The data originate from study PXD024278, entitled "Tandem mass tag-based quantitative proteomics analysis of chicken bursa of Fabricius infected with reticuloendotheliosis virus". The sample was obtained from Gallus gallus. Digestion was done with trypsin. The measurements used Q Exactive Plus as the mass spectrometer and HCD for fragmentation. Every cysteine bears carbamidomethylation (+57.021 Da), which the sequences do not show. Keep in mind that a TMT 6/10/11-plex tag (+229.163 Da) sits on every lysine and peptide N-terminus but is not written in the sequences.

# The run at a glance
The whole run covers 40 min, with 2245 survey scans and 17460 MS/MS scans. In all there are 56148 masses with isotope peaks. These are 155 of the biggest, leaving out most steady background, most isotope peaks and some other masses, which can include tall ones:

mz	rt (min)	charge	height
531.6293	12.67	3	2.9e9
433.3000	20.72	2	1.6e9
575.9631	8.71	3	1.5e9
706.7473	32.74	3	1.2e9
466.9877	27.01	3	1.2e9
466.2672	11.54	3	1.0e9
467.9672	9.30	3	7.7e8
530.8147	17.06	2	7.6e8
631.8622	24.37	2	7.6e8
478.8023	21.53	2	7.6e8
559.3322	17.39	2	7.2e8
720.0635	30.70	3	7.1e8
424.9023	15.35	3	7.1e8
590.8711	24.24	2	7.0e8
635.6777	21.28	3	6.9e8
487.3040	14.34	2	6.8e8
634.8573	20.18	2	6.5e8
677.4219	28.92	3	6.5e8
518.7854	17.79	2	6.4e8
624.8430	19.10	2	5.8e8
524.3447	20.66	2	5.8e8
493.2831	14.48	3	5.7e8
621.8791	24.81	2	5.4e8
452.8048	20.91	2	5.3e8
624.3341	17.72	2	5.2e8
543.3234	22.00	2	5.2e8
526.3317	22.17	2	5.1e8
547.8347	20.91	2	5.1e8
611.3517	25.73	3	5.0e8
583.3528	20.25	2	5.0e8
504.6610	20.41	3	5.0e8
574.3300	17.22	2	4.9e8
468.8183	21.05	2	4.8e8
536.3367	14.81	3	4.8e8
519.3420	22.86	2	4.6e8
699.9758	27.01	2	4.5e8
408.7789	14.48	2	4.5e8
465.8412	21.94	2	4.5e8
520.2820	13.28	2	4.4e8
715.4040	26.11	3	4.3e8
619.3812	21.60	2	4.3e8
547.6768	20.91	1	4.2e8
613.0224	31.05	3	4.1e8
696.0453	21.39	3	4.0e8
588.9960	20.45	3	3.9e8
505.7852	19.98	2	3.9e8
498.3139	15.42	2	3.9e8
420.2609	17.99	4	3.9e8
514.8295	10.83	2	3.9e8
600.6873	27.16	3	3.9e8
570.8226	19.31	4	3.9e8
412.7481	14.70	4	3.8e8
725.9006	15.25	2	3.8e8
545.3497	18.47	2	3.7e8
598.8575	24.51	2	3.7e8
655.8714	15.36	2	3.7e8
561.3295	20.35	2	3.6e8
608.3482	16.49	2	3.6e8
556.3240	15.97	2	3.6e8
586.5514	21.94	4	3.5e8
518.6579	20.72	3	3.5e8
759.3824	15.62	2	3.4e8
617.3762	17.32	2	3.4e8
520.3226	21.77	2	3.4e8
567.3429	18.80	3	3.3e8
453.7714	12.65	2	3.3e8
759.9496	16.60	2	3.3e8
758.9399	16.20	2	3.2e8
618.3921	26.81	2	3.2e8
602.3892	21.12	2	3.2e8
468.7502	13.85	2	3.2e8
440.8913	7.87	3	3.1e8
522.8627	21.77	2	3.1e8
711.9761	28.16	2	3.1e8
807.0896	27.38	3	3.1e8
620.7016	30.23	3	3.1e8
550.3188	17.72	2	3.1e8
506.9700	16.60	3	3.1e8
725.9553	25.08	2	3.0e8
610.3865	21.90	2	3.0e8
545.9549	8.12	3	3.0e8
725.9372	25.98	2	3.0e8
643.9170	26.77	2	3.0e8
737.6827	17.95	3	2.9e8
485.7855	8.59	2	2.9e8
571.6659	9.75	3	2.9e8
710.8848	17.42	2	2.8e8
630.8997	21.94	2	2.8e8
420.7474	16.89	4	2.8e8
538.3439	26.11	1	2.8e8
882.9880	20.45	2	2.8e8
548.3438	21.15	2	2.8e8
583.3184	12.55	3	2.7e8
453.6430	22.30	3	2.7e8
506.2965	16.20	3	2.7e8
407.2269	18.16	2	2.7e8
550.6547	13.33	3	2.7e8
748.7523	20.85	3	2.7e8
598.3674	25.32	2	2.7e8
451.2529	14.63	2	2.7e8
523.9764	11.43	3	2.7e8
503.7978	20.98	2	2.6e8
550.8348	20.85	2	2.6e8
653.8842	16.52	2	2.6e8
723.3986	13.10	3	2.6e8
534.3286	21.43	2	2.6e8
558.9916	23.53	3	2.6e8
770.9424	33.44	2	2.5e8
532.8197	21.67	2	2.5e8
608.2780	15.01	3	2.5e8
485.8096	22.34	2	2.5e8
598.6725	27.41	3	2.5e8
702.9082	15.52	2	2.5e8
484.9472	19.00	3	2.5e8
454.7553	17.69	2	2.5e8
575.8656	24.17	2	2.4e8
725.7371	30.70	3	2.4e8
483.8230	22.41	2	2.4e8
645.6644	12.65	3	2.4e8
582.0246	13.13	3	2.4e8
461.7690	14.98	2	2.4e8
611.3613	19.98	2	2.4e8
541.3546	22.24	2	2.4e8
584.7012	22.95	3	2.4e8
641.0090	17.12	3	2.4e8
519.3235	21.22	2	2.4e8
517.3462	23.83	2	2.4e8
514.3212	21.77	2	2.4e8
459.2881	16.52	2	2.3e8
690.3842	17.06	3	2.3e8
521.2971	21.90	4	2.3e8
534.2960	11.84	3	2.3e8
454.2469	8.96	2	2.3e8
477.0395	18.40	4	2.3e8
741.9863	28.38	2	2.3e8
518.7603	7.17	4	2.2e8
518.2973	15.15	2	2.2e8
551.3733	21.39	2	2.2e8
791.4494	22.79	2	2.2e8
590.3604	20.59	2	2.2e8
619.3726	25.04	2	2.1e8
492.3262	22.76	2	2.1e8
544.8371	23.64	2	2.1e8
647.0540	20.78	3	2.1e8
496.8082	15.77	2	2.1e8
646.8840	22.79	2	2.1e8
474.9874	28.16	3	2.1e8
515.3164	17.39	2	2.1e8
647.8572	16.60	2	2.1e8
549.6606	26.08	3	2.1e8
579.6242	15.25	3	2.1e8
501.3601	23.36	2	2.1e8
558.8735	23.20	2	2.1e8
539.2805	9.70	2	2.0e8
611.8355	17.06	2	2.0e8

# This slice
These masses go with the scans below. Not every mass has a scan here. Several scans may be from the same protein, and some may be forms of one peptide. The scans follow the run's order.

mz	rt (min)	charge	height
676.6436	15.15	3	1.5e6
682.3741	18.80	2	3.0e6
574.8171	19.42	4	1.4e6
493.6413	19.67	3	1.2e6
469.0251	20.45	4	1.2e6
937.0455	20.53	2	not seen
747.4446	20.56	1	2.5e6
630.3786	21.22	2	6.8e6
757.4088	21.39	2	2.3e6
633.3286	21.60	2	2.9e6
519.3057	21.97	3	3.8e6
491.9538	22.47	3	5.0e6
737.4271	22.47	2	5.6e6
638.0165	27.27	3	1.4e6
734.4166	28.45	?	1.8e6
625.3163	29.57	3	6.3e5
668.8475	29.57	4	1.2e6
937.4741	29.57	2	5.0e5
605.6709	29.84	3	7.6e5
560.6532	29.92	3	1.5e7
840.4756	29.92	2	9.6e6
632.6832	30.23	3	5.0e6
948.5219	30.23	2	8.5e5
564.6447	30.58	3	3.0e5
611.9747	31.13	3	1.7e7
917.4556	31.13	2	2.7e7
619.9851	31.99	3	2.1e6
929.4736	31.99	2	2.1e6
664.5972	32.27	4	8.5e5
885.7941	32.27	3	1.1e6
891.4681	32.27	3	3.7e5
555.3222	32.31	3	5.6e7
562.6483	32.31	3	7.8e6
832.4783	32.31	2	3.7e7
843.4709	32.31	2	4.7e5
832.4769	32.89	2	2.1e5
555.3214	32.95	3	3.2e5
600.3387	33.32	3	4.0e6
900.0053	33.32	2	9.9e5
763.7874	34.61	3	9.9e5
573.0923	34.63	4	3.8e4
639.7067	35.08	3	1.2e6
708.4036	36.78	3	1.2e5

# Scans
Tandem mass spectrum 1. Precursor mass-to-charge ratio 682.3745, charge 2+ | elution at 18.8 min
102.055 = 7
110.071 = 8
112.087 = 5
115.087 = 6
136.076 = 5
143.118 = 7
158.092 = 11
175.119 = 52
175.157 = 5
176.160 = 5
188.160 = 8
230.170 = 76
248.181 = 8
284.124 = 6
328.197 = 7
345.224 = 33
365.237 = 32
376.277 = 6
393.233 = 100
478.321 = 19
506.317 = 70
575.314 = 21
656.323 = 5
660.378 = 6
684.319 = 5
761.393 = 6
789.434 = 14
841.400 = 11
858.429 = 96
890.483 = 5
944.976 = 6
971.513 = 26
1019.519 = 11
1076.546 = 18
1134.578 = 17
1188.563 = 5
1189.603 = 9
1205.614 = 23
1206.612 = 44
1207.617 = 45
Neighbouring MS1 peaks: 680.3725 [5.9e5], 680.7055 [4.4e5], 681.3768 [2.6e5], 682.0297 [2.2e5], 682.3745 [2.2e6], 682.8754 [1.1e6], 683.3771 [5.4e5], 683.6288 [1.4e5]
Assigned peaks: {"y1": 175.119, "y3": 345.224, "y5": 575.314, "y8": 858.429, "y9": 971.513, "b1": 393.233, "b2": 506.317, "b5": 789.434, "b6": 890.483, "b7": 1019.519, "b8": 1076.546, "y1-NH3": 158.092, "y3-NH3": 328.197, "y8-NH3": 841.400, "a1": 365.237, "a2": 478.321, "int. PGE": 284.124, "imm E": 102.055, "imm R-NH3": 112.087, "imm Y": 136.076, "intact tag": 230.170}
Putative peptide: YIPGETEGIR (99%)

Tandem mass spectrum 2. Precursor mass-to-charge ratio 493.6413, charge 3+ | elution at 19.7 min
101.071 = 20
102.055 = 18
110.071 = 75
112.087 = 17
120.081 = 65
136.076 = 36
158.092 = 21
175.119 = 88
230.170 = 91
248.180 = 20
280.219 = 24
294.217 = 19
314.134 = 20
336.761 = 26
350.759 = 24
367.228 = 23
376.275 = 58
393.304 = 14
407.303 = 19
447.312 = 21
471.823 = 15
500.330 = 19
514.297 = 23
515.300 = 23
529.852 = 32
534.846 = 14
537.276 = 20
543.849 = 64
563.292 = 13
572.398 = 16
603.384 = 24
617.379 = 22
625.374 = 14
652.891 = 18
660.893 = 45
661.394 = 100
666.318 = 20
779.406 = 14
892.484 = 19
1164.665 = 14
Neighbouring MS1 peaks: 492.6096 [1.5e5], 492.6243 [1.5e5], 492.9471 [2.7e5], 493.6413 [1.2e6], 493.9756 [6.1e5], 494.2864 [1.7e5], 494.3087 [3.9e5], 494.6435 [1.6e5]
Assigned peaks: {"y1": 175.119, "y5": 537.276, "y6": 666.318, "y7": 779.406, "y8": 892.484, "b1 2+": 294.217, "b2 2+": 350.759, "b3 2+": 407.303, "b4 2+": 471.823, "b5 2+": 500.330, "b6 2+": 543.849, "b7 2+": 617.379, "b8 2+": 652.891, "y1-NH3": 158.092, "b6-H2O 2+": 534.846, "imm E": 102.055, "imm R-NH3": 112.087, "imm F": 120.081, "intact tag": 230.170}
Putative peptide: KLLEGSFAR (99%)

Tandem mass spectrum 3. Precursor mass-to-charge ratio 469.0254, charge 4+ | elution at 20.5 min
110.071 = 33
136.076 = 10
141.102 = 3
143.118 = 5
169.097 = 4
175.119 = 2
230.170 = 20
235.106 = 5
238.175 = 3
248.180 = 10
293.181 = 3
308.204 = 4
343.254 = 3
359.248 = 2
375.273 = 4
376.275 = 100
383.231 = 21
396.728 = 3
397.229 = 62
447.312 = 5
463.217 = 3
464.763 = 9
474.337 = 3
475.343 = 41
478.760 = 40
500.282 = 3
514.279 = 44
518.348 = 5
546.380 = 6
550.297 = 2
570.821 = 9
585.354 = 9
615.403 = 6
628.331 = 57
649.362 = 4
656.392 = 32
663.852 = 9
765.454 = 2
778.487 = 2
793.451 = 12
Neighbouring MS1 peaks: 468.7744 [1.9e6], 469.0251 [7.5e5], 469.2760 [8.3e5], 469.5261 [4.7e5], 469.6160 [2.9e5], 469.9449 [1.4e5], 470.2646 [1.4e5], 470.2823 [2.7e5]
Assigned peaks: {"y1": 376.275, "y2": 475.343, "y2 2+": 238.175, "y3": 546.380, "b1": 343.254, "b3": 585.354, "b4": 656.392, "b5": 793.451, "b5 2+": 397.229, "b6 2+": 478.760, "b7 2+": 514.279, "b8 2+": 570.821, "b9 2+": 628.331, "b10 2+": 663.852, "y1-NH3": 359.248, "a5": 765.454, "int. YA": 235.106, "int. YALD": 463.217, "imm H": 110.071, "imm Y": 136.076, "intact tag": 230.170}
Putative peptide: INQAHYALDAAVK with an M+1 precursor (99%)

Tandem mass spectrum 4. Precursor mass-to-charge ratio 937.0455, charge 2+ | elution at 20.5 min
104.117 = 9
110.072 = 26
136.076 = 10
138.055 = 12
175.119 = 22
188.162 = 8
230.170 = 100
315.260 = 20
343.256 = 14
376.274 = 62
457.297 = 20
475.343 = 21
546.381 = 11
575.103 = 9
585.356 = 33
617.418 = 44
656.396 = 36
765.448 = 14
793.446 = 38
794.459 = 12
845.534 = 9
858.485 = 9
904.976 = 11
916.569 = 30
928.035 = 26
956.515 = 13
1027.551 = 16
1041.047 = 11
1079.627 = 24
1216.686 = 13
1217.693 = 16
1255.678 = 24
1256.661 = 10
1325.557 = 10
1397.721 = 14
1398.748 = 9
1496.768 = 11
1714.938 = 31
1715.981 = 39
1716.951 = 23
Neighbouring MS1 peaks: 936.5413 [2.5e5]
Assigned peaks: {"y1": 376.274, "y2": 475.343, "y3": 546.381, "y4": 617.418, "y6": 845.534, "y7": 916.569, "y8": 1079.627, "y9": 1216.686, "b1": 343.256, "b2": 457.297, "b3": 585.356, "b4": 656.396, "b5": 793.446, "b6": 956.515, "b7": 1027.551, "b9": 1255.678, "b11": 1397.721, "y11-NH3": 1398.748, "a1": 315.260, "precursor-NH3 2+": 928.035, "imm H": 110.072, "imm Y": 136.076, "intact tag": 230.170, "y9 isotope": 1217.693}
Putative peptide: INQAHYALDAAVK with an M+1 precursor (99%)

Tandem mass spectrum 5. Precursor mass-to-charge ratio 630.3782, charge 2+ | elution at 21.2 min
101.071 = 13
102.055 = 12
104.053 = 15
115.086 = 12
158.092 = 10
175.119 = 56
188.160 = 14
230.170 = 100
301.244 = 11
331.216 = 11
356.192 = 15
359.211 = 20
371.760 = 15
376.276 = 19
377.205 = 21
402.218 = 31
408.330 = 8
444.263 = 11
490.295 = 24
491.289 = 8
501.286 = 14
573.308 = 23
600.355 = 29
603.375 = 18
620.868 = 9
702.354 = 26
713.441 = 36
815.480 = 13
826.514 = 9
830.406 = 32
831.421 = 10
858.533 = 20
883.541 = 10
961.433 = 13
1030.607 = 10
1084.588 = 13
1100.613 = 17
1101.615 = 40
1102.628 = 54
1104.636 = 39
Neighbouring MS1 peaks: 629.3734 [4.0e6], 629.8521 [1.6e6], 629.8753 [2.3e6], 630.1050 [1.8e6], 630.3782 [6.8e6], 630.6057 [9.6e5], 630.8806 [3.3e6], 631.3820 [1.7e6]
Assigned peaks: {"y1": 175.119, "y8": 858.533, "b2": 402.218, "b3": 501.286, "b4": 600.355, "b5": 713.441, "b6": 826.514, "b7": 883.541, "y1-NH3": 158.092, "intact tag": 230.170}
Putative peptide: GDVVLIGTTR (90%)

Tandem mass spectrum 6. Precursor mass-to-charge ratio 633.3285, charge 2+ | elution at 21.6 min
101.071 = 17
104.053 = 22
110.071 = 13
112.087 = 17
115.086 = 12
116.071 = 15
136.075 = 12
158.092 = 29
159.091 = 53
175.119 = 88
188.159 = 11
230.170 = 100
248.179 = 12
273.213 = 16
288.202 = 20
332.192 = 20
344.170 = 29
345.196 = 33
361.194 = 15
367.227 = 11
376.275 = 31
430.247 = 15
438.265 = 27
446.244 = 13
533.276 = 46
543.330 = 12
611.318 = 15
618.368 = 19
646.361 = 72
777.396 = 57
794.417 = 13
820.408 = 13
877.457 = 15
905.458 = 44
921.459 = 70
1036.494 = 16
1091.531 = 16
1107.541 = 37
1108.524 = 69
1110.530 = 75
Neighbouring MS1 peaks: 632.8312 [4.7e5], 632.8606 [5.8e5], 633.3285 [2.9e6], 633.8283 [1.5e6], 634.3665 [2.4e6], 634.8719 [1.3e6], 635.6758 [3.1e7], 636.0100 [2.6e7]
Assigned peaks: {"y1": 175.119, "y2": 361.194, "y6": 820.408, "y7": 921.459, "b1": 345.196, "b2": 446.244, "b3": 533.276, "b4": 646.361, "b5": 777.396, "b6": 905.458, "b7": 1091.531, "y1-NH3": 158.092, "y2-NH3": 344.170, "a4": 618.368, "a6": 877.457, "imm Q": 101.071, "imm M": 104.053, "imm R-NH3": 112.087, "imm W": 159.091, "intact tag": 230.170}
Putative peptide: DTSIMQWR (99%)

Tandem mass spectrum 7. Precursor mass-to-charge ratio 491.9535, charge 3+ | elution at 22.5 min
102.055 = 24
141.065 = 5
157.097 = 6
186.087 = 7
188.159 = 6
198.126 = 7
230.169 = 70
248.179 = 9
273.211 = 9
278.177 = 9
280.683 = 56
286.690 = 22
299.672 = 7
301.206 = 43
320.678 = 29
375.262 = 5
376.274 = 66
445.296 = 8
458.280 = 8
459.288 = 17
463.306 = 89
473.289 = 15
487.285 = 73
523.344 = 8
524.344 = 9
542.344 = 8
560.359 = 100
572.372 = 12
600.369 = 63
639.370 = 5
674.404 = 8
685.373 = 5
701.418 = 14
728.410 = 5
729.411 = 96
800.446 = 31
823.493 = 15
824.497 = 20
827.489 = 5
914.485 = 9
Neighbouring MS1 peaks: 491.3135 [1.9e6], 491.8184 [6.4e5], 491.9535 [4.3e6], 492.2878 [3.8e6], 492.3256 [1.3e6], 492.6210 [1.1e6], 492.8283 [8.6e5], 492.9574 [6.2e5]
Assigned peaks: {"y1": 376.274, "y2": 463.306, "y3": 560.359, "y3 2+": 280.683, "y4": 674.404, "b1": 301.206, "b2": 487.285, "b3": 600.369, "b4": 729.411, "b5": 800.446, "b6": 914.485, "y2-H2O": 445.296, "y3-H2O": 542.344, "y5-NH3": 728.410, "a1": 273.211, "a2": 459.288, "a3": 572.372, "a4": 701.418, "int. AN": 186.087, "imm E": 102.055, "intact tag": 230.169}
Putative peptide: AWLEANPSK (99%)

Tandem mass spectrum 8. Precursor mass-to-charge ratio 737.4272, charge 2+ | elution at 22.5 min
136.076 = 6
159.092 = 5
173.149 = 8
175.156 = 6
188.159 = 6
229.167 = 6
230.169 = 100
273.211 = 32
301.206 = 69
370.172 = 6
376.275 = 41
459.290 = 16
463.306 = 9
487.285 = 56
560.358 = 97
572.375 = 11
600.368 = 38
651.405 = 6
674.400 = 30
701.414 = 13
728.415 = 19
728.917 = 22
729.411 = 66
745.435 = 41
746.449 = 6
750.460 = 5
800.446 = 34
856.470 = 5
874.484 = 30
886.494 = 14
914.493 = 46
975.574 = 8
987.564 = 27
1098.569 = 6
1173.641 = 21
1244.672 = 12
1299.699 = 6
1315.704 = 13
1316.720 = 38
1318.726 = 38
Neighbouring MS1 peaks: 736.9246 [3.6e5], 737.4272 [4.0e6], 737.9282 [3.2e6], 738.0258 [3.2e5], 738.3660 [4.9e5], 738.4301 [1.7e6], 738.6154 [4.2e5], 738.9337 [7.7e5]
The same neutral mass as scan 7, in a different charge state and at about the same time. The peaks in common include scan 7's b3, b4, b5, b6, y1, y2, y3 and y4.
Assigned peaks: {"y1": 376.275, "y2": 463.306, "y3": 560.358, "y4": 674.400, "y5": 745.435, "y6": 874.484, "y7": 987.564, "y8": 1173.641, "b1": 301.206, "b2": 487.285, "b3": 600.368, "b4": 729.411, "b5": 800.446, "b6": 914.493, "b8": 1098.569, "y6-H2O": 856.470, "a1": 273.211, "a2": 459.290, "a3": 572.375, "a4": 701.414, "a6": 886.494, "precursor-H2O 2+": 728.415, "precursor-NH3 2+": 728.917, "int. ANPS": 370.172, "imm W": 159.092, "intact tag": 230.169}
Putative peptide: AWLEANPSK (99%)

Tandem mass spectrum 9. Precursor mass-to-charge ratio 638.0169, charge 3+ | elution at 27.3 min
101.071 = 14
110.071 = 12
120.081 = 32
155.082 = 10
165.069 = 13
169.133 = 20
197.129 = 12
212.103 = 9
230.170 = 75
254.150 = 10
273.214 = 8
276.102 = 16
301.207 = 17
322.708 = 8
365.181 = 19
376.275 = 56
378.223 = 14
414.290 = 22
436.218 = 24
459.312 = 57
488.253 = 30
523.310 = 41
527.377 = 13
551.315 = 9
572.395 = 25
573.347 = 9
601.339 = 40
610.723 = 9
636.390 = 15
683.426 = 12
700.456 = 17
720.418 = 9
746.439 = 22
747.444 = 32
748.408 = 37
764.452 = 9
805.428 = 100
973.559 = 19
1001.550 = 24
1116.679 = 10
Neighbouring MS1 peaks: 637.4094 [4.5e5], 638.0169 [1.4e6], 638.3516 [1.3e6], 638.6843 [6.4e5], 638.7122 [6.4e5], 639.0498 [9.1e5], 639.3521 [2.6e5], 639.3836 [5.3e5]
Assigned peaks: {"y1": 376.275, "y2": 523.310, "y3": 636.390, "y4": 764.452, "b2": 488.253, "b3": 601.339, "b4": 748.408, "b5": 805.428, "b7": 1001.550, "y2-CH4SO": 459.312, "y3-CH4SO": 572.395, "y4-CH4SO": 700.456, "y4-H2O": 746.439, "a3": 573.347, "a7": 973.559, "int. GP": 155.082, "int. PV-CO": 169.133, "int. PV": 197.129, "int. GPV": 254.150, "int. M[+15.9949]Q": 276.102, "imm Q": 101.071, "imm F": 120.081, "intact tag": 230.170}
Putative peptide: EEIFGPVM[+15.9949]QIM[+15.9949]K (99%)

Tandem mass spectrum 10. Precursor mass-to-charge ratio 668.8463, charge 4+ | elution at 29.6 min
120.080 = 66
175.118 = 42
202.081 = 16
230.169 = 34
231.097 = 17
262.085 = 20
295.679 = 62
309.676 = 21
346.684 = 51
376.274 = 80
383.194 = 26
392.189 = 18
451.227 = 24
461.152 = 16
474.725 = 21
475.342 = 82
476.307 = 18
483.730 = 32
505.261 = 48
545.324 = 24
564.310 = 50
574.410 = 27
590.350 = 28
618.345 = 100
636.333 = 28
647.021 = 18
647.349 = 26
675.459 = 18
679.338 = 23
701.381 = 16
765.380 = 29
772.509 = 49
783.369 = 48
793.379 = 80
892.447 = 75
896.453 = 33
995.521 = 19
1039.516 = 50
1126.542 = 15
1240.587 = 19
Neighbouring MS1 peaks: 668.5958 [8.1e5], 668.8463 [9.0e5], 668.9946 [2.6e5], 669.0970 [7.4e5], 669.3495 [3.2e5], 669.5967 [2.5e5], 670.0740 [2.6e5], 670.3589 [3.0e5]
Assigned peaks: {"y1": 376.274, "y2": 475.342, "y3": 574.410, "y4": 675.459, "y5": 772.509, "b2": 476.307, "b3": 636.333, "b4": 783.369, "b5": 896.453, "b6": 995.521, "int. TEDD": 461.152, "imm F": 120.080, "intact tag": 230.169}
Putative peptide: FVCM[+15.9949]LVTEDDVSEEPTVVK with an M+1 precursor (99%)

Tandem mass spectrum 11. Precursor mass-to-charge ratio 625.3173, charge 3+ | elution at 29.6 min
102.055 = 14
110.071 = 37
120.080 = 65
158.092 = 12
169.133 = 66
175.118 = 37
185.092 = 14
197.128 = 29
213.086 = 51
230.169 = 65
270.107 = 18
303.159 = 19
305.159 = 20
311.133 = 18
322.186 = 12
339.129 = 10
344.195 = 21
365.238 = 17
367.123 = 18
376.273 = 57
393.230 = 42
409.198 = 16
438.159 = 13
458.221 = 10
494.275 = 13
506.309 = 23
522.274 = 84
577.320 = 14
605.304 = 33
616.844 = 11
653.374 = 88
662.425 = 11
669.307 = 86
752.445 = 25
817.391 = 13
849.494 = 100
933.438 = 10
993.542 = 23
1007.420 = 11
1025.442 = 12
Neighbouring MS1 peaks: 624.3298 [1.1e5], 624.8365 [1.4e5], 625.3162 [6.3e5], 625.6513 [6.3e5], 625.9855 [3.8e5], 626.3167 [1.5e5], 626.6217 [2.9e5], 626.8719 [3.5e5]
Assigned peaks: {"y1": 175.118, "y2": 322.186, "y4": 506.309, "y5": 653.374, "y6": 752.445, "y7": 849.494, "y9": 993.542, "b1": 393.230, "b2": 522.274, "b3": 669.307, "b7": 1025.442, "y1-NH3": 158.092, "y2-NH3": 305.159, "b5-CH4SO": 817.391, "b7-H2O": 1007.420, "a1": 365.238, "a2": 494.275, "int. PV-CO": 169.133, "int. SP": 185.092, "int. PV": 197.128, "int. PN[+0.9840]": 213.086, "int. PN[+0.9840]G": 270.107, "int. PVF": 344.195, "imm E": 102.055, "imm F": 120.080, "intact tag": 230.169}
Putative peptide: YEM[+15.9949]PN[+0.9840]GSPVFIAFR (90%)

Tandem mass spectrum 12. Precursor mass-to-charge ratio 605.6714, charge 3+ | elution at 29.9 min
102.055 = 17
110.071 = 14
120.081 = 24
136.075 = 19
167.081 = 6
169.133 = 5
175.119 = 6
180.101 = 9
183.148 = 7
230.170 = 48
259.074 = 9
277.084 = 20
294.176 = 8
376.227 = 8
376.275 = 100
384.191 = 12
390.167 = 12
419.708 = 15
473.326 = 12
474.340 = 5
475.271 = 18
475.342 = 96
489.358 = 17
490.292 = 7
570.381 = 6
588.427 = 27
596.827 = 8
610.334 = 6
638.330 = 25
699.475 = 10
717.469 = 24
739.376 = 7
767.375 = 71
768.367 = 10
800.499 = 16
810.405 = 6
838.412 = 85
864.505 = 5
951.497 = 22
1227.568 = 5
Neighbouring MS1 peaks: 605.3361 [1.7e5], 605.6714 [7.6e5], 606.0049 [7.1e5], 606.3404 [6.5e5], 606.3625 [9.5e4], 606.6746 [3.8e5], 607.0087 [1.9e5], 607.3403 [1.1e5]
Assigned peaks: {"y1": 376.275, "y2": 475.342, "y3": 588.427, "y4": 717.469, "y5": 864.505, "b3": 475.271, "b4": 638.330, "b5": 767.375, "b6": 838.412, "b7": 951.497, "b9": 1227.568, "a4": 610.334, "a5": 739.376, "int. M[+15.9949]E-H2O": 259.074, "int. M[+15.9949]E": 277.084, "int. LM[+15.9949]E": 390.167, "imm E": 102.055, "imm Y": 136.075, "intact tag": 230.170}
Putative peptide: SSAYEALM[+15.9949]EIVK (99%)

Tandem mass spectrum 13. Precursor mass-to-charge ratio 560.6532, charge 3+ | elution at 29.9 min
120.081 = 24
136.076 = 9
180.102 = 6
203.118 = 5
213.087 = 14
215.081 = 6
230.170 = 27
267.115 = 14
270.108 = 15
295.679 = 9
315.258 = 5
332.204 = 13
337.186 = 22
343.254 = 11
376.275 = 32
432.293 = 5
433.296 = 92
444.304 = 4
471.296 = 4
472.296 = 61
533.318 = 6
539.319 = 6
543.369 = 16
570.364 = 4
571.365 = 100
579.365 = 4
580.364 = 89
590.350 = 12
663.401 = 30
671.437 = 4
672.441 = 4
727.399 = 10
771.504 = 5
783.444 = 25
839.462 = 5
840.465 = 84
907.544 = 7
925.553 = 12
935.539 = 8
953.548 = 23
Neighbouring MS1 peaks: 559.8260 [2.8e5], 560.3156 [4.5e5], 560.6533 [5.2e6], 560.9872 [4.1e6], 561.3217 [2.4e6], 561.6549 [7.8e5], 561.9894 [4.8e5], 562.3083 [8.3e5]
Assigned peaks: {"y1": 376.275, "y2": 433.296, "y3": 580.364, "y4": 727.399, "b1": 343.254, "b2": 472.296, "b3": 571.365, "b5": 783.444, "b6": 840.465, "b7": 953.548, "y4-CH4SO": 663.401, "b7-H2O": 935.539, "a1": 315.258, "a2": 444.304, "a3": 543.369, "a7": 925.553, "precursor-CH4SO 3+": 539.319, "int. PD": 213.087, "int. PDG": 270.108, "imm F": 120.081, "intact tag": 230.170}
Putative peptide: LEVPDGLM[+15.9949]FGK (99%)

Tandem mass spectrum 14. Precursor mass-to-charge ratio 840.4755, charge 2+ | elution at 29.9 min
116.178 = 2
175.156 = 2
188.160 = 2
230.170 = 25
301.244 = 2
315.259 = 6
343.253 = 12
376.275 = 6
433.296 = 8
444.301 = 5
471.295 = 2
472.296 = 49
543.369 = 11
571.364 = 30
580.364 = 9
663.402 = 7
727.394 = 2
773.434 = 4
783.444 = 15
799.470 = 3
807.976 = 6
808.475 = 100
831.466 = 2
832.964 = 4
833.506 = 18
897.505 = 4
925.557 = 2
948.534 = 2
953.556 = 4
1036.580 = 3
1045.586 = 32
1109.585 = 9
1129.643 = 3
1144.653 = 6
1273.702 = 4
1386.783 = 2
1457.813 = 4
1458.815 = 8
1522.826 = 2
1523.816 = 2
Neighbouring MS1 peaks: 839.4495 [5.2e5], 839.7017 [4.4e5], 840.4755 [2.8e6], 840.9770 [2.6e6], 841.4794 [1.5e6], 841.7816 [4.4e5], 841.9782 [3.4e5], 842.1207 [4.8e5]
Same neutral mass as scan 13, in a different charge state and at about the same time. The peaks in common include scan 13's b2, b3, b5, b7, y1, y2, y3 and y4.
Assigned peaks: {"y1": 376.275, "y2": 433.296, "y3": 580.364, "y4": 727.394, "y6": 897.505, "y8": 1109.585, "b1": 343.253, "b2": 472.296, "b3": 571.364, "b5": 783.444, "b7": 953.556, "y4-CH4SO": 663.402, "y6-CH4SO": 833.506, "y7-CH4SO": 948.534, "y8-CH4SO": 1045.586, "y9-CH4SO": 1144.653, "y10-CH4SO": 1273.702, "b8-CH4SO": 1036.580, "a1": 315.259, "a2": 444.301, "a3": 543.369, "a7": 925.557, "precursor-CH4SO 2+": 808.475, "precursor-H2O 2+": 831.466, "intact tag": 230.170}
Putative peptide: LEVPDGLM[+15.9949]FGK (99%)

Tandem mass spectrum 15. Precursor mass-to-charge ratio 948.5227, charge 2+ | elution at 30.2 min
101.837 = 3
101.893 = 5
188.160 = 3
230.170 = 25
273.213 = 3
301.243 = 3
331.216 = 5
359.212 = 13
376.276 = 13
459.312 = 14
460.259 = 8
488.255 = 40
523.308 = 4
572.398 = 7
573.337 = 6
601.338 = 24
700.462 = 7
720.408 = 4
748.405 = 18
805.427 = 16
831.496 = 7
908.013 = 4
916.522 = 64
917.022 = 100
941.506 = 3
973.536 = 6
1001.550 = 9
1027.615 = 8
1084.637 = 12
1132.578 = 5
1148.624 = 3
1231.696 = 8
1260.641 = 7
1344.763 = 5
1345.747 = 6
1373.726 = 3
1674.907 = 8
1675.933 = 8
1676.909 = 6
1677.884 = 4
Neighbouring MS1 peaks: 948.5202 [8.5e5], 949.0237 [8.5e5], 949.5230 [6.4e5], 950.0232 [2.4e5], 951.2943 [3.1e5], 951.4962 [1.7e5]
Compared with scan 9, this peptide measures about 16.00 Da lighter. Shared peaks include scan 9's b2, b3, b4, b5, b7, y1 and y2.
Assigned peaks: {"y1": 376.276, "y2": 523.308, "y8": 1148.624, "b1": 359.212, "b2": 488.255, "b3": 601.338, "b4": 748.405, "b5": 805.427, "b7": 1001.550, "b8": 1132.578, "b9": 1260.641, "b10": 1373.726, "y2-CH4SO": 459.312, "y3-CH4SO": 572.398, "y5-CH4SO": 831.496, "y7-CH4SO": 1027.615, "y8-CH4SO": 1084.637, "y9-CH4SO": 1231.696, "a1": 331.216, "a2": 460.259, "a3": 573.337, "a4": 720.408, "precursor-CH4SO 2+": 916.522, "intact tag": 230.170, "precursor-CH4SO 2+ isotope": 917.022}
Putative peptide: EEIFGPVMQIM[+15.9949]K (99%)

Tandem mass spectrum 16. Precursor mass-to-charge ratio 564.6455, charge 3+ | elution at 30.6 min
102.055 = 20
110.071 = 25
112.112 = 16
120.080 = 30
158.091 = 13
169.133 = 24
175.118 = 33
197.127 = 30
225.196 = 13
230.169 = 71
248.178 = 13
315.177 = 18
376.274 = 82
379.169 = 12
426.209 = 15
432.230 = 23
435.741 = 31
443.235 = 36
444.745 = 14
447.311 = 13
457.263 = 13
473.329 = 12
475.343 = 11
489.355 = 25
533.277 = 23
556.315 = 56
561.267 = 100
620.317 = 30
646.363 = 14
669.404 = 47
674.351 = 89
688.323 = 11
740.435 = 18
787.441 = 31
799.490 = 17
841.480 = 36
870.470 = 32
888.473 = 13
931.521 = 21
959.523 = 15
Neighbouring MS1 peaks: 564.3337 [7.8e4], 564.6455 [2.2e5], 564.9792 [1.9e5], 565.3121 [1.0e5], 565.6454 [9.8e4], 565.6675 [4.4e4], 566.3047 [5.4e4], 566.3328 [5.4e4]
Assigned peaks: {"y1": 175.118, "y3": 379.169, "y5": 620.317, "b2": 432.230, "b3": 561.267, "b4": 674.351, "b5": 787.441, "b6": 888.473, "b7": 959.523, "y1-NH3": 158.091, "y3-CH4SO": 315.177, "y4-CH4SO": 443.235, "y5-CH4SO": 556.315, "y6-CH4SO": 669.404, "y7-CH4SO": 740.435, "y8-CH4SO": 841.480, "b6-H2O": 870.470, "a3": 533.277, "a7": 931.521, "int. EILT": 457.263, "imm E": 102.055, "intact tag": 230.169}
Putative peptide: SN[+0.9840]EILTAIIQGM[+15.9949]R (98%)

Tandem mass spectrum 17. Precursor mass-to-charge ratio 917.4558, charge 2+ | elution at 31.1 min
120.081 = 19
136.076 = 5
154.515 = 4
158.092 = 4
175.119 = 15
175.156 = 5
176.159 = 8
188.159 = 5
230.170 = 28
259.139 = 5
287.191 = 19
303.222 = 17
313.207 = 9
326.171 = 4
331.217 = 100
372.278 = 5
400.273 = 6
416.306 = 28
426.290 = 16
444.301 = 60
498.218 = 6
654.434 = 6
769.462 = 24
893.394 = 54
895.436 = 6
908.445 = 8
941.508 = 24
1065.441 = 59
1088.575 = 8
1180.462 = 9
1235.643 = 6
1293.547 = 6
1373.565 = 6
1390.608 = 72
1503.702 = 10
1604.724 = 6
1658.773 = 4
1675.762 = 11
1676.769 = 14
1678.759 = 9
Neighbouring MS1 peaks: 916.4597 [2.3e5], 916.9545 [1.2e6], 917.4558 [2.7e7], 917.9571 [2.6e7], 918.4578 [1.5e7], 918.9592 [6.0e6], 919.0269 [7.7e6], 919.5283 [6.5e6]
Assigned peaks: {"y1": 175.119, "y6": 893.394, "y8": 1065.441, "y9": 1180.462, "y10": 1293.547, "y11": 1390.608, "y12": 1503.702, "b1": 331.217, "b2": 444.301, "b4": 654.434, "b5": 769.462, "b7": 941.508, "b8": 1088.575, "b9": 1235.643, "y1-NH3": 158.092, "y2-NH3": 259.139, "y11-NH3": 1373.565, "b2-H2O": 426.290, "a1": 303.222, "a2": 416.306, "precursor-H2O 2+": 908.445, "int. PLD": 326.171, "int. PLDGD": 498.218, "imm F": 120.081, "imm Y": 136.076, "intact tag": 230.170}
Putative peptide: TIPLDGDFFCYTR (99%)

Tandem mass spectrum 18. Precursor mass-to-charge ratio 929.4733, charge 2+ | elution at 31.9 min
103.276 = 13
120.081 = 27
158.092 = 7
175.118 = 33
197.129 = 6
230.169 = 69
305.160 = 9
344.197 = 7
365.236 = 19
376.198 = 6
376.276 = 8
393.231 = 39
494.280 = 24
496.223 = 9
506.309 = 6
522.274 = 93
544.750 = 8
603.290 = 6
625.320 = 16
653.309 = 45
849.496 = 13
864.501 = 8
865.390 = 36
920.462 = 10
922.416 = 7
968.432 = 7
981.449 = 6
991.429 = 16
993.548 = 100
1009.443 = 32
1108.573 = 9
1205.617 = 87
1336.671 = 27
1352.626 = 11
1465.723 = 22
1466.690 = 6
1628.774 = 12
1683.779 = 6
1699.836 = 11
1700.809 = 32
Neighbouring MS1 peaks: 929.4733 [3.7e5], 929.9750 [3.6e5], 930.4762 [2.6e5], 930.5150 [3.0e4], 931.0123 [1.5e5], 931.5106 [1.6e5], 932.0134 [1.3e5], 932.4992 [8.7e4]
Against scan 11, the neutral mass is about 16.00 Da lighter. The peaks in common include that scan's b1, b2, y1, y4, y7 and y9. Moved by the same mass: scan 11's b3 to 653.309, b7 to 1009.443.
Assigned peaks: {"y1": 175.118, "y4": 506.309, "y7": 849.496, "y9": 993.548, "y10": 1108.573, "y11": 1205.617, "y12": 1336.671, "b1": 393.231, "b2": 522.274, "b3": 653.309, "b5": 865.390, "b6": 922.416, "b7": 1009.443, "b10": 1352.626, "b11": 1465.723, "y1-NH3": 158.092, "y2-NH3": 305.160, "y3-NH3": 376.198, "b7-H2O": 991.429, "a1": 365.236, "a2": 494.280, "a3": 625.320, "a7": 981.449, "precursor-H2O 2+": 920.462, "int. PV": 197.129, "int. PVF": 344.197, "imm F": 120.081, "intact tag": 230.169}
Putative peptide: YEMPN[+0.9840]GSPVFIAFR (99%)

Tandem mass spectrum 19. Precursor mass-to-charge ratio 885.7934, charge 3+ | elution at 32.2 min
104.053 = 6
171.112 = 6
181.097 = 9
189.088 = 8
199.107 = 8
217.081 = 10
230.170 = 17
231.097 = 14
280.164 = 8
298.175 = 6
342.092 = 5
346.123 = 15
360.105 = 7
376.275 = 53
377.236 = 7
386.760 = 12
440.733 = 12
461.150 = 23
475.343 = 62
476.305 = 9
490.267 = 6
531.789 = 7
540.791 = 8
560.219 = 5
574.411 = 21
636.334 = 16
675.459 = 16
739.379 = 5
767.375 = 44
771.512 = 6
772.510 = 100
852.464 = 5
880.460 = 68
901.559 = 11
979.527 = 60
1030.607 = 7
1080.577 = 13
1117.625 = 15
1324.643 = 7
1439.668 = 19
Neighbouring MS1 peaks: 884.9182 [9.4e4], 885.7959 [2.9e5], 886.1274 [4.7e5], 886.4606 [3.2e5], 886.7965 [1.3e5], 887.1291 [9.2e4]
Assigned peaks: {"y1": 376.275, "y2": 475.343, "y3": 574.411, "y4": 675.459, "y5": 772.510, "y5 2+": 386.760, "y6": 901.559, "y8": 1117.625, "b1": 377.236, "b2": 476.305, "b3": 636.334, "b4": 767.375, "b5": 880.460, "b6": 979.527, "b7": 1080.577, "b9": 1324.643, "b10": 1439.668, "a4": 739.379, "a5": 852.464, "int. PT-CO": 171.112, "int. PT-H2O": 181.097, "int. SE-CO": 189.088, "int. PT": 199.107, "int. SE": 217.081, "int. TE": 231.097, "int. PTV-H2O": 280.164, "int. PTV": 298.175, "int. EDD-H2O": 342.092, "int. TED": 346.123, "int. EDD": 360.105, "int. TEDD": 461.150, "imm M": 104.053, "intact tag": 230.170}
Putative peptide: FVCMLVTEDDVSEEPTVVK (99%)

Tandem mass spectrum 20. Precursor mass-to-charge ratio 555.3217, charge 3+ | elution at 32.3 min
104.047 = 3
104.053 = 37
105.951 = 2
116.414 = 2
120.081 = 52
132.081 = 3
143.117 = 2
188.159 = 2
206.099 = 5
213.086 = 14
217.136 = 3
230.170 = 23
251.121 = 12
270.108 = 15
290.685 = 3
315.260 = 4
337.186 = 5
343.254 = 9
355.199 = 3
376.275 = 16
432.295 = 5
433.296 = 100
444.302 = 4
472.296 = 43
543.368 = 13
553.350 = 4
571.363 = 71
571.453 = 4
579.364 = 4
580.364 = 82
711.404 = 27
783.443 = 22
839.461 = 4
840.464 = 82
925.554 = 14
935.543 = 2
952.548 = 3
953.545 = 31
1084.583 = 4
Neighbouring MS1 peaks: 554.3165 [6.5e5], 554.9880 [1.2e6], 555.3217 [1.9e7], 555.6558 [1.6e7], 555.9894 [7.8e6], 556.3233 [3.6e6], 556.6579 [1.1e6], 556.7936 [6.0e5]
Compared with scan 14, the neutral mass is about 15.99 Da lighter. Recurring here: that scan's b1, b2, b3, b5, b7, y1, y2 and y3. Moved by the same mass: that scan's y4 to 711.404.
Assigned peaks: {"y1": 376.275, "y2": 433.296, "y3": 580.364, "y3 2+": 290.685, "y4": 711.404, "b1": 343.254, "b2": 472.296, "b3": 571.363, "b5": 783.443, "b6": 840.464, "b7": 953.545, "b8": 1084.583, "b3-H2O": 553.350, "b7-H2O": 935.543, "a1": 315.260, "a2": 444.302, "a3": 543.368, "a7": 925.554, "int. PD": 213.086, "int. PDG": 270.108, "imm M": 104.053, "imm F": 120.081, "intact tag": 230.170}
Putative peptide: LEVPDGLMFGK (99%)

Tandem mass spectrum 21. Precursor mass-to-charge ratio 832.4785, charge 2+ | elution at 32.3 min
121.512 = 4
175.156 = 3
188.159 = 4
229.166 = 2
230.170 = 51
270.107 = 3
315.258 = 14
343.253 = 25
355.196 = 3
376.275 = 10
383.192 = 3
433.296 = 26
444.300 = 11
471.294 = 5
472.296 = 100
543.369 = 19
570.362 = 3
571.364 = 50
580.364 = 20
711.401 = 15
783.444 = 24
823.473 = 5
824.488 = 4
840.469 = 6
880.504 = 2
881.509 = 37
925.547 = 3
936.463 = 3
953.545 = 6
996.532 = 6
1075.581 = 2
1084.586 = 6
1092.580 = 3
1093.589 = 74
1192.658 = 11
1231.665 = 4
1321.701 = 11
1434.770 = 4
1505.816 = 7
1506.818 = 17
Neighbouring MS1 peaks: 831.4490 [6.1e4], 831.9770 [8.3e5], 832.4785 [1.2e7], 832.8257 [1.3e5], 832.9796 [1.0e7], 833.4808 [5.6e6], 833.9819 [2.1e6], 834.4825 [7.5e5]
The same neutral mass as scan 20, at another charge and at about the same time. The peaks in common include that scan's b5, b6, b7, b8, y1, y2, y3 and y4.
Assigned peaks: {"y1": 376.275, "y2": 433.296, "y3": 580.364, "y4": 711.401, "y5": 824.488, "y6": 881.509, "y7": 996.532, "y8": 1093.589, "y9": 1192.658, "y10": 1321.701, "b1": 343.253, "b2": 472.296, "b3": 571.364, "b5": 783.444, "b6": 840.469, "b7": 953.545, "b8": 1084.586, "b9": 1231.665, "y8-H2O": 1075.581, "a1": 315.258, "a2": 444.300, "a3": 543.369, "a7": 925.547, "precursor-H2O 2+": 823.473, "int. PDG": 270.107, "int. PDGL": 383.192, "intact tag": 230.170}
Putative peptide: LEVPDGLMFGK (99%)

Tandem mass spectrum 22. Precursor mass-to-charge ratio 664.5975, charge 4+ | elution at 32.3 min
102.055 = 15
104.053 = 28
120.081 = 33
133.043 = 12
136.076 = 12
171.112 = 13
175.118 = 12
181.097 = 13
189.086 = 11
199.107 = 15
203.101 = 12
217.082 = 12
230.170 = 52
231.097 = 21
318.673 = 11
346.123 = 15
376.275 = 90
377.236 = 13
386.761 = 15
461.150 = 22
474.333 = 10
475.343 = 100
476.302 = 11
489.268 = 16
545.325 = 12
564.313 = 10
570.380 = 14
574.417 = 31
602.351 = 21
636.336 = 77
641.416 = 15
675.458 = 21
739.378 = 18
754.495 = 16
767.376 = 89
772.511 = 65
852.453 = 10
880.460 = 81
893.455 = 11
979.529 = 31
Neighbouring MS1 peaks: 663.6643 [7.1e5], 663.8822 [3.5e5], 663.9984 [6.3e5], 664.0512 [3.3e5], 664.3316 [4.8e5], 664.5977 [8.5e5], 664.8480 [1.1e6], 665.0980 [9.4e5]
The same neutral mass as scan 19, at another charge and at about the same time. Recurring here: scan 19's b5, b6, y1, y2, y3, y4, y5 and y5 2+.
Assigned peaks: {"y1": 376.275, "y2": 475.343, "y3": 574.417, "y4": 675.458, "y5": 772.511, "y5 2+": 386.761, "b1": 377.236, "b2": 476.302, "b3": 636.336, "b4": 767.376, "b5": 880.460, "b6": 979.529, "y5-H2O": 754.495, "a4": 739.378, "int. PT-CO": 171.112, "int. PT-H2O": 181.097, "int. SE-CO": 189.086, "int. PT": 199.107, "int. TE-CO": 203.101, "int. SE": 217.082, "int. TE": 231.097, "int. TED": 346.123, "int. TEDD": 461.150, "imm E": 102.055, "imm M": 104.053, "imm F": 120.081, "imm C(cam)": 133.043, "intact tag": 230.170}
Putative peptide: FVCMLVTEDDVSEEPTVVK (99%)

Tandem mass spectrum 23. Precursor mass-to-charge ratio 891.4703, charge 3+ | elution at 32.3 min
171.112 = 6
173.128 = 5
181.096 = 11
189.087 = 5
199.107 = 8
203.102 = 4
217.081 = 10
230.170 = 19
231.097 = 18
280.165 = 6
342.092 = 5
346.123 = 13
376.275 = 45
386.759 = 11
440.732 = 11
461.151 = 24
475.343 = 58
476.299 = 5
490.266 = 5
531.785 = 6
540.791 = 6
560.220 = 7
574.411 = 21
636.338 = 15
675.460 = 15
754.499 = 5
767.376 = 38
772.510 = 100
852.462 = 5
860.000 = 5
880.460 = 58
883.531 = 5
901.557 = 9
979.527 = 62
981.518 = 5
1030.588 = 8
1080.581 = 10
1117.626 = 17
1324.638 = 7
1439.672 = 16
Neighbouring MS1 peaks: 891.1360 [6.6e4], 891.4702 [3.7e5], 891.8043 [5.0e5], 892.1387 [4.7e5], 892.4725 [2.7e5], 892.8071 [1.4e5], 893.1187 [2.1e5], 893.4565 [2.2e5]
Assigned peaks: {"y1": 376.275, "y2": 475.343, "y3": 574.411, "y4": 675.460, "b3": 636.338, "b4": 767.376, "b5": 880.460, "b6": 979.527, "b7": 1080.581, "b9": 1324.638, "b10": 1439.672, "a5": 852.462, "int. SE-CO": 189.087, "int. TE-CO": 203.102, "int. SE": 217.081, "int. TE": 231.097, "int. TED": 346.123, "int. TEDD": 461.151, "intact tag": 230.170}
Putative peptide: FVCMLVTEDDVSEEP[+15.9949]TVVK with an M+1 precursor (90%)

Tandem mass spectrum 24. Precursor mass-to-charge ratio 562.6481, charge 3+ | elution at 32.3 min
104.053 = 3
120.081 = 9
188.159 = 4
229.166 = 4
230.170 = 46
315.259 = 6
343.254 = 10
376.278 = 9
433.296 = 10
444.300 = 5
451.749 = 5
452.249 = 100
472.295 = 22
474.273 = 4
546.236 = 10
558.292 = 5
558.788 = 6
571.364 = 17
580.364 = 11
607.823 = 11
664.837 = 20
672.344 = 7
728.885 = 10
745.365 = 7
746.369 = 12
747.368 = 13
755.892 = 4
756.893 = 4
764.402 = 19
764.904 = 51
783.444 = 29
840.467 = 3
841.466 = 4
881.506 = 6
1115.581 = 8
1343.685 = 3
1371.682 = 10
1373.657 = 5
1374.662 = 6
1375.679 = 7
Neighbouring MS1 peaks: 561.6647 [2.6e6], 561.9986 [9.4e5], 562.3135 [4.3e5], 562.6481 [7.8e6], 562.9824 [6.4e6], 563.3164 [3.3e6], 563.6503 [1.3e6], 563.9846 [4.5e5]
Assigned peaks: none made
Putative peptide: unknown

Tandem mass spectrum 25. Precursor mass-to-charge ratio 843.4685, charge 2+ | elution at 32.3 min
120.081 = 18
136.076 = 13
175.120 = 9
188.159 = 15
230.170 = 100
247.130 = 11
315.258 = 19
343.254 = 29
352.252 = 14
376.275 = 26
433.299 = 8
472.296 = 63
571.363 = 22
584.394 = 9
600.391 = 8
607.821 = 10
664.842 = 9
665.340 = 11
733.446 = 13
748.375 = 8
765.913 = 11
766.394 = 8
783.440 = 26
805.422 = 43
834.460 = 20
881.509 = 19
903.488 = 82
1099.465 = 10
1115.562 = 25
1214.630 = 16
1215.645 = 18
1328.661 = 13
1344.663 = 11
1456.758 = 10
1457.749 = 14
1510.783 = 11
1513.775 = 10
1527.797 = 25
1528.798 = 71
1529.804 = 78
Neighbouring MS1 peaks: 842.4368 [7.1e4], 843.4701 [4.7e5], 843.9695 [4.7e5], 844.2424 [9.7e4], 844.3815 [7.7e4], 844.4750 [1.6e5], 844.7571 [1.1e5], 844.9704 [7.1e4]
Relative to scan 20, this peptide measures about 21.98 Da heavier. The peaks in common include scan 20's b1, b2, b3, y1 and y2. Moved by the same mass: that scan's b5 to 805.422.
Assigned peaks: {"y1": 376.275, "y2": 433.299, "y6": 881.509, "y8": 1115.562, "y9": 1214.630, "y9 2+": 607.821, "b1": 343.254, "b2": 472.296, "b3": 571.363, "b5": 805.422, "a1": 315.258, "precursor-H2O 2+": 834.460, "imm F": 120.081, "intact tag": 230.170}
Putative peptide: LEVPDGLMFGK and a sodium ion in place of a proton (+21.982 Da), position not fixed by the fragments (90%)

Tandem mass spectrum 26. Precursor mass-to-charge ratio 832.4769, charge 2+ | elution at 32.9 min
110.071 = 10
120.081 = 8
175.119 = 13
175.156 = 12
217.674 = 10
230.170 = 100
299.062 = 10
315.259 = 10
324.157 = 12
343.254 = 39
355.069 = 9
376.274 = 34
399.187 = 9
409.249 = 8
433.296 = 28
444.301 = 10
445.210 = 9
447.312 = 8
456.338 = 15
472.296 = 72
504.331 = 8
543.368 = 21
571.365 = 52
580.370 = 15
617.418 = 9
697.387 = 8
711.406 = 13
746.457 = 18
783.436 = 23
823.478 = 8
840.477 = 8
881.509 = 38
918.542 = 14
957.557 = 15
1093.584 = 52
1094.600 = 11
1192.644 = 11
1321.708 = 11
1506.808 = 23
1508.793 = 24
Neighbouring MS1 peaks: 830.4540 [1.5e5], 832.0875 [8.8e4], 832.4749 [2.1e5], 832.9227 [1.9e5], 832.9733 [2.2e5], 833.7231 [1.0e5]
The same precursor as scan 21. Shared peaks include that scan's y1, y2, y3, y4, y6, y8, y9 and y10.
Assigned peaks: {"y1": 376.274, "y2": 433.296, "y3": 580.370, "y4": 711.406, "y6": 881.509, "y8": 1093.584, "y9": 1192.644, "y10": 1321.708, "b1": 343.254, "b2": 472.296, "b3": 571.365, "b5": 783.436, "b6": 840.477, "a1": 315.259, "a2": 444.301, "a3": 543.368, "precursor-H2O 2+": 823.478, "imm F": 120.081, "intact tag": 230.170}
Putative peptide: LEVPDGLMFGK (99%)

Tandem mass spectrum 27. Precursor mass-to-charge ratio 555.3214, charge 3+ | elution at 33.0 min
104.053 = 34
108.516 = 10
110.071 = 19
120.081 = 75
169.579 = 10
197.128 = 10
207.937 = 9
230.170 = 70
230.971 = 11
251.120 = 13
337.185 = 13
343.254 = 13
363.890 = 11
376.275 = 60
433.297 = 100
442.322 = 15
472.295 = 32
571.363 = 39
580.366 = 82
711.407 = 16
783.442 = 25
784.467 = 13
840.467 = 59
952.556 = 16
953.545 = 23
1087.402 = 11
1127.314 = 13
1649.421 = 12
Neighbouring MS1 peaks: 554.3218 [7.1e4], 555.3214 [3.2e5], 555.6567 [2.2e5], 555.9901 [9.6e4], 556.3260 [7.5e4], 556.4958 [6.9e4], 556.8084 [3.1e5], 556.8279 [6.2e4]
Same neutral mass as scan 21, at another charge. The peaks in common include that scan's b3, b5, b6, b7, y1, y2, y3 and y4.
Assigned peaks: {"y1": 376.275, "y2": 433.297, "y3": 580.366, "y4": 711.407, "b1": 343.254, "b2": 472.295, "b3": 571.363, "b5": 783.442, "b6": 840.467, "b7": 953.545, "int. VP": 197.128, "imm M": 104.053, "imm F": 120.081, "intact tag": 230.170}
Putative peptide: LEVPDGLMFGK (99%)

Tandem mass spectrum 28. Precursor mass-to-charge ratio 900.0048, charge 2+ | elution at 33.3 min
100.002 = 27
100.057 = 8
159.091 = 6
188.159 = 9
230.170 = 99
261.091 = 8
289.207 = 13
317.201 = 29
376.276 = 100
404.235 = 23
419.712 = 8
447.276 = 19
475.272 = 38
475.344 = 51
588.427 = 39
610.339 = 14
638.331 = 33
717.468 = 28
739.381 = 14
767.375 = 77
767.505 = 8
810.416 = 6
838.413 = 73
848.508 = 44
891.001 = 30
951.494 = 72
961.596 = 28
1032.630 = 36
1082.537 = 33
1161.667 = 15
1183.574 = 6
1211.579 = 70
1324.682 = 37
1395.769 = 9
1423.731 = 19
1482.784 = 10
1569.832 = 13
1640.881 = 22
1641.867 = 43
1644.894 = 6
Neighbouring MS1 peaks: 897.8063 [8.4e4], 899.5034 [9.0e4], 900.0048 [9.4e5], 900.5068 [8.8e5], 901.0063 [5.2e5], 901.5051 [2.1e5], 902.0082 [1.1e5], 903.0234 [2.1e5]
Against scan 12, this peptide measures about 16.00 Da lighter. The peaks in common include that scan's b4, b5, b6, b7, y1, y2, y3 and y4. Moved by the same mass: that scan's b9 to 1211.579, y5 to 848.508.
Assigned peaks: {"y1": 376.276, "y2": 475.344, "y3": 588.427, "y4": 717.468, "y5": 848.508, "y6": 961.596, "y7": 1032.630, "y8": 1161.667, "y10": 1395.769, "y11": 1482.784, "b1": 317.201, "b2": 404.235, "b3": 475.272, "b4": 638.331, "b5": 767.375, "b6": 838.413, "b7": 951.494, "b8": 1082.537, "b9": 1211.579, "b11": 1423.731, "a1": 289.207, "a3": 447.276, "a4": 610.339, "a5": 739.381, "a6": 810.416, "precursor-H2O 2+": 891.001, "int. ME": 261.091, "intact tag": 230.170}
Putative peptide: SSAYEALMEIVK (99%)

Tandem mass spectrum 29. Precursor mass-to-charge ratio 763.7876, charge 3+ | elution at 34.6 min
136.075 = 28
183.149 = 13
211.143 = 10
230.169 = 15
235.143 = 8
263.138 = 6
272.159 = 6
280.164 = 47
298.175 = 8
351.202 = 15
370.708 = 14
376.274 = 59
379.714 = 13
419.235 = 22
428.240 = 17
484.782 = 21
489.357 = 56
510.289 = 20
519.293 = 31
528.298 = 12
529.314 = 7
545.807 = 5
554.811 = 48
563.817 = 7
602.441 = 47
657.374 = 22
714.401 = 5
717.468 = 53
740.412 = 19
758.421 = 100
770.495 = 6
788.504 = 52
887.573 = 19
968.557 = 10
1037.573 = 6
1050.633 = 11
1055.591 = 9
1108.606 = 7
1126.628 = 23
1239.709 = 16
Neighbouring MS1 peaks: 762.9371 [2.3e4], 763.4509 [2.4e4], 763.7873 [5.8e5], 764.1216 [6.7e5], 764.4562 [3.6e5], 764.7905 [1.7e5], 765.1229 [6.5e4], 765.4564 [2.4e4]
Assigned peaks: {"y1": 376.274, "y2": 489.357, "y3": 602.441, "y4": 717.468, "y5": 788.504, "y6": 887.573, "y7": 1050.633, "b3": 529.314, "b4": 657.374, "b5": 758.421, "b7": 968.557, "b8": 1055.591, "b9": 1126.628, "b10": 1239.709, "b5-H2O": 740.412, "b8-H2O": 1037.573, "b9-H2O": 1108.606, "int. PL-CO": 183.149, "int. PL": 211.143, "int. YV-CO": 235.143, "int. YV": 263.138, "int. LSA": 272.159, "int. PLS-H2O": 280.164, "int. PLS": 298.175, "imm Y": 136.075, "intact tag": 230.169}
Putative peptide: VAEQTPLSALYVAN[+0.9840]LIK (99%)

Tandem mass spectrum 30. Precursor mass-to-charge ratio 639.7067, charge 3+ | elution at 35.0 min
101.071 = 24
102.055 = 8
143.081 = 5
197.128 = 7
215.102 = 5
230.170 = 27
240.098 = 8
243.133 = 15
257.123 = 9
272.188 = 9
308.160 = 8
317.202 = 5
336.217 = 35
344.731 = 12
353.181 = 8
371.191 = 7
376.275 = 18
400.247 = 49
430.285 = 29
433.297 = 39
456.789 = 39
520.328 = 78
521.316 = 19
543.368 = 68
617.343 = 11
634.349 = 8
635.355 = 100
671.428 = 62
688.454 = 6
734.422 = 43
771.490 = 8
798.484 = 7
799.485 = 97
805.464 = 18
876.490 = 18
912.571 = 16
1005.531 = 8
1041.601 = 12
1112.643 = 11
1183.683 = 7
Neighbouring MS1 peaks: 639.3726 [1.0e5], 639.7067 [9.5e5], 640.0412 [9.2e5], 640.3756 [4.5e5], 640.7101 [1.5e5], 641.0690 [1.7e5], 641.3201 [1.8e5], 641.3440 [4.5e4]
Assigned peaks: {"y1": 376.275, "y2": 433.297, "y3": 520.328, "y4": 635.355, "y5": 734.422, "y6": 805.464, "y7": 876.490, "y8": 1005.531, "b1": 317.202, "b2": 430.285, "b3": 543.368, "b4": 671.428, "b5": 799.485, "b6": 912.571, "b8": 1112.643, "b9": 1183.683, "y4-H2O": 617.343, "a5": 771.490, "int. AA": 143.081, "int. VD": 215.102, "int. LE": 243.133, "int. QQ": 257.123, "int. QLE-H2O": 353.181, "int. QLE": 371.191, "imm Q": 101.071, "imm E": 102.055, "intact tag": 230.170}
Putative peptide: SLLQQLEAAVDSGK (99%)

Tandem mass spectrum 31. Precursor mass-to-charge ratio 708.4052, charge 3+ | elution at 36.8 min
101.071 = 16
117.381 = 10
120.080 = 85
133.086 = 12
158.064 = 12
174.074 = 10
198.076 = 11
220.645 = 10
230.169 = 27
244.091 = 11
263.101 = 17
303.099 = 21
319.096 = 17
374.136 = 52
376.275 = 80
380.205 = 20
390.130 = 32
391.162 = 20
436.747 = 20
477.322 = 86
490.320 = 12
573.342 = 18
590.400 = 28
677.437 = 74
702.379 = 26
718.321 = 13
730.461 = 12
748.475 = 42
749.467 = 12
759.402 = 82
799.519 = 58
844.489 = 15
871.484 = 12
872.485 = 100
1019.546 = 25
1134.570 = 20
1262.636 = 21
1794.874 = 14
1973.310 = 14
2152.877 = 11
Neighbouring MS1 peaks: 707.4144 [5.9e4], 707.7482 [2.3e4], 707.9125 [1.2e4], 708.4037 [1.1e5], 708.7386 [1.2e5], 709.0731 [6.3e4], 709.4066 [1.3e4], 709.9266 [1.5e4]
Assigned peaks: {"y1": 376.275, "y2": 477.322, "y3": 590.400, "y4": 677.437, "y5": 748.475, "b3": 573.342, "b4": 702.379, "b5": 759.402, "b6": 872.485, "b7": 1019.546, "b8": 1134.570, "b9": 1262.636, "y5-H2O": 730.461, "a6": 844.489, "int. DQ": 244.091, "int. FD": 263.101, "imm Q": 101.071, "imm F": 120.080, "intact tag": 230.169}
Putative peptide: ELTEGLFDQLASLTK (99%)

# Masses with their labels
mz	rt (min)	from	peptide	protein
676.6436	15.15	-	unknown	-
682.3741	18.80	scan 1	YIPGETEGIR	ALCAM
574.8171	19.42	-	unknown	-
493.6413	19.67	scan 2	KLLEGSFAR	RNGTT
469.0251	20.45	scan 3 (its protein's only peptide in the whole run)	INQAHYALDAAVK with an M+1 precursor	ERAP1 (rests on one peptide)
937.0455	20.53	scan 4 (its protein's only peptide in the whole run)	INQAHYALDAAVK with an M+1 precursor	ERAP1 (rests on one peptide)
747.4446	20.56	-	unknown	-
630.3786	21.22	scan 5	GDVVLIGTTR	EML1
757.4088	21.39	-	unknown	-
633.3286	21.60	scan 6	DTSIMQWR	EML1
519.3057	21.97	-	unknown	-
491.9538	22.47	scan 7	AWLEANPSK	LRRC15
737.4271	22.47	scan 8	AWLEANPSK	LRRC15
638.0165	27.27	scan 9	EEIFGPVM[+15.9949]QIM[+15.9949]K	ALDH2
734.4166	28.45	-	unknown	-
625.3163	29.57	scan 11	YEM[+15.9949]PN[+0.9840]GSPVFIAFR	ALCAM
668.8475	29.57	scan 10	FVCM[+15.9949]LVTEDDVSEEPTVVK with an M+1 precursor	ALCAM
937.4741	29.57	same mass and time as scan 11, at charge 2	YEM[+15.9949]PN[+0.9840]GSPVFIAFR	ALCAM
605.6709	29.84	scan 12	SSAYEALM[+15.9949]EIVK	KPNB1
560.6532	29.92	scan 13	LEVPDGLM[+15.9949]FGK	ALCAM
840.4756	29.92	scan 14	LEVPDGLM[+15.9949]FGK	ALCAM
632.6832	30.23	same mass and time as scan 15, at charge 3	EEIFGPVMQIM[+15.9949]K	ALDH2
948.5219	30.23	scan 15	EEIFGPVMQIM[+15.9949]K	ALDH2
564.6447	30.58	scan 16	SN[+0.9840]EILTAIIQGM[+15.9949]R	KPNB1
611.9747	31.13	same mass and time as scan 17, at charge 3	TIPLDGDFFCYTR	ALDH2
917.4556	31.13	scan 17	TIPLDGDFFCYTR	ALDH2
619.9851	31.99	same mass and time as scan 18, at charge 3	YEMPN[+0.9840]GSPVFIAFR	ALCAM
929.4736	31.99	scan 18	YEMPN[+0.9840]GSPVFIAFR	ALCAM
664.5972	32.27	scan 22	FVCMLVTEDDVSEEPTVVK	ALCAM
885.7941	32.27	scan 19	FVCMLVTEDDVSEEPTVVK	ALCAM
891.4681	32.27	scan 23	FVCMLVTEDDVSEEP[+15.9949]TVVK with an M+1 precursor	ALCAM
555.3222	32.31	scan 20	LEVPDGLMFGK	ALCAM
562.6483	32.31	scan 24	unknown	-
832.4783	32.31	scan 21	LEVPDGLMFGK	ALCAM
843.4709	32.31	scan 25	LEVPDGLMFGK plus a sodium ion in place of a proton (+21.982 Da), site not determined	ALCAM
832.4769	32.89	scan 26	LEVPDGLMFGK	ALCAM
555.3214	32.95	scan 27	LEVPDGLMFGK	ALCAM
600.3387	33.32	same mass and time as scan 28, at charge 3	SSAYEALMEIVK	KPNB1
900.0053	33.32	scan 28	SSAYEALMEIVK	KPNB1
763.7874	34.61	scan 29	VAEQTPLSALYVAN[+0.9840]LIK	ALDH2
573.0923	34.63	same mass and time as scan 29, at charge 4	VAEQTPLSALYVAN[+0.9840]LIK	ALDH2
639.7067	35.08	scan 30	SLLQQLEAAVDSGK	NAA25
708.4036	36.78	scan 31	ELTEGLFDQLASLTK	LRRC15

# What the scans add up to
- Scans 1, 10, 11, 13, 14, 18, 19, 20, 21, 22, 23, 25, 26 and 27: 4 peptides of CD166 antigen (ALCAM, P42292). These scans cover residues 51-61, 64-77, 117-135 and 290-299 of its 588 residues.
- Scans 5 and 6: 2 peptides of EMAP like 1 (EML1, A0A8V0YPQ2). These scans cover residues 600-609 and 892-899 of its 901 residues.
- Scans 7, 8 and 31: 2 peptides of Leucine rich repeat containing 15 (LRRC15, A0A8V0YPS3). These scans cover residues 160-174 and 433-441 of its 563 residues.
- Scans 9, 15, 17 and 29: 3 peptides of aldehyde dehydrogenase (NAD(+)) (ALDH2, A0A8V1ABW8). These scans cover residues 228-240, 278-294 and 483-494 of its 585 residues.
- Scans 12, 16 and 28: 2 peptides of Karyopherin subunit beta 1 (KPNB1, A0A8V0ZYK5). These scans cover residues 170-182 and 526-537 of its 877 residues.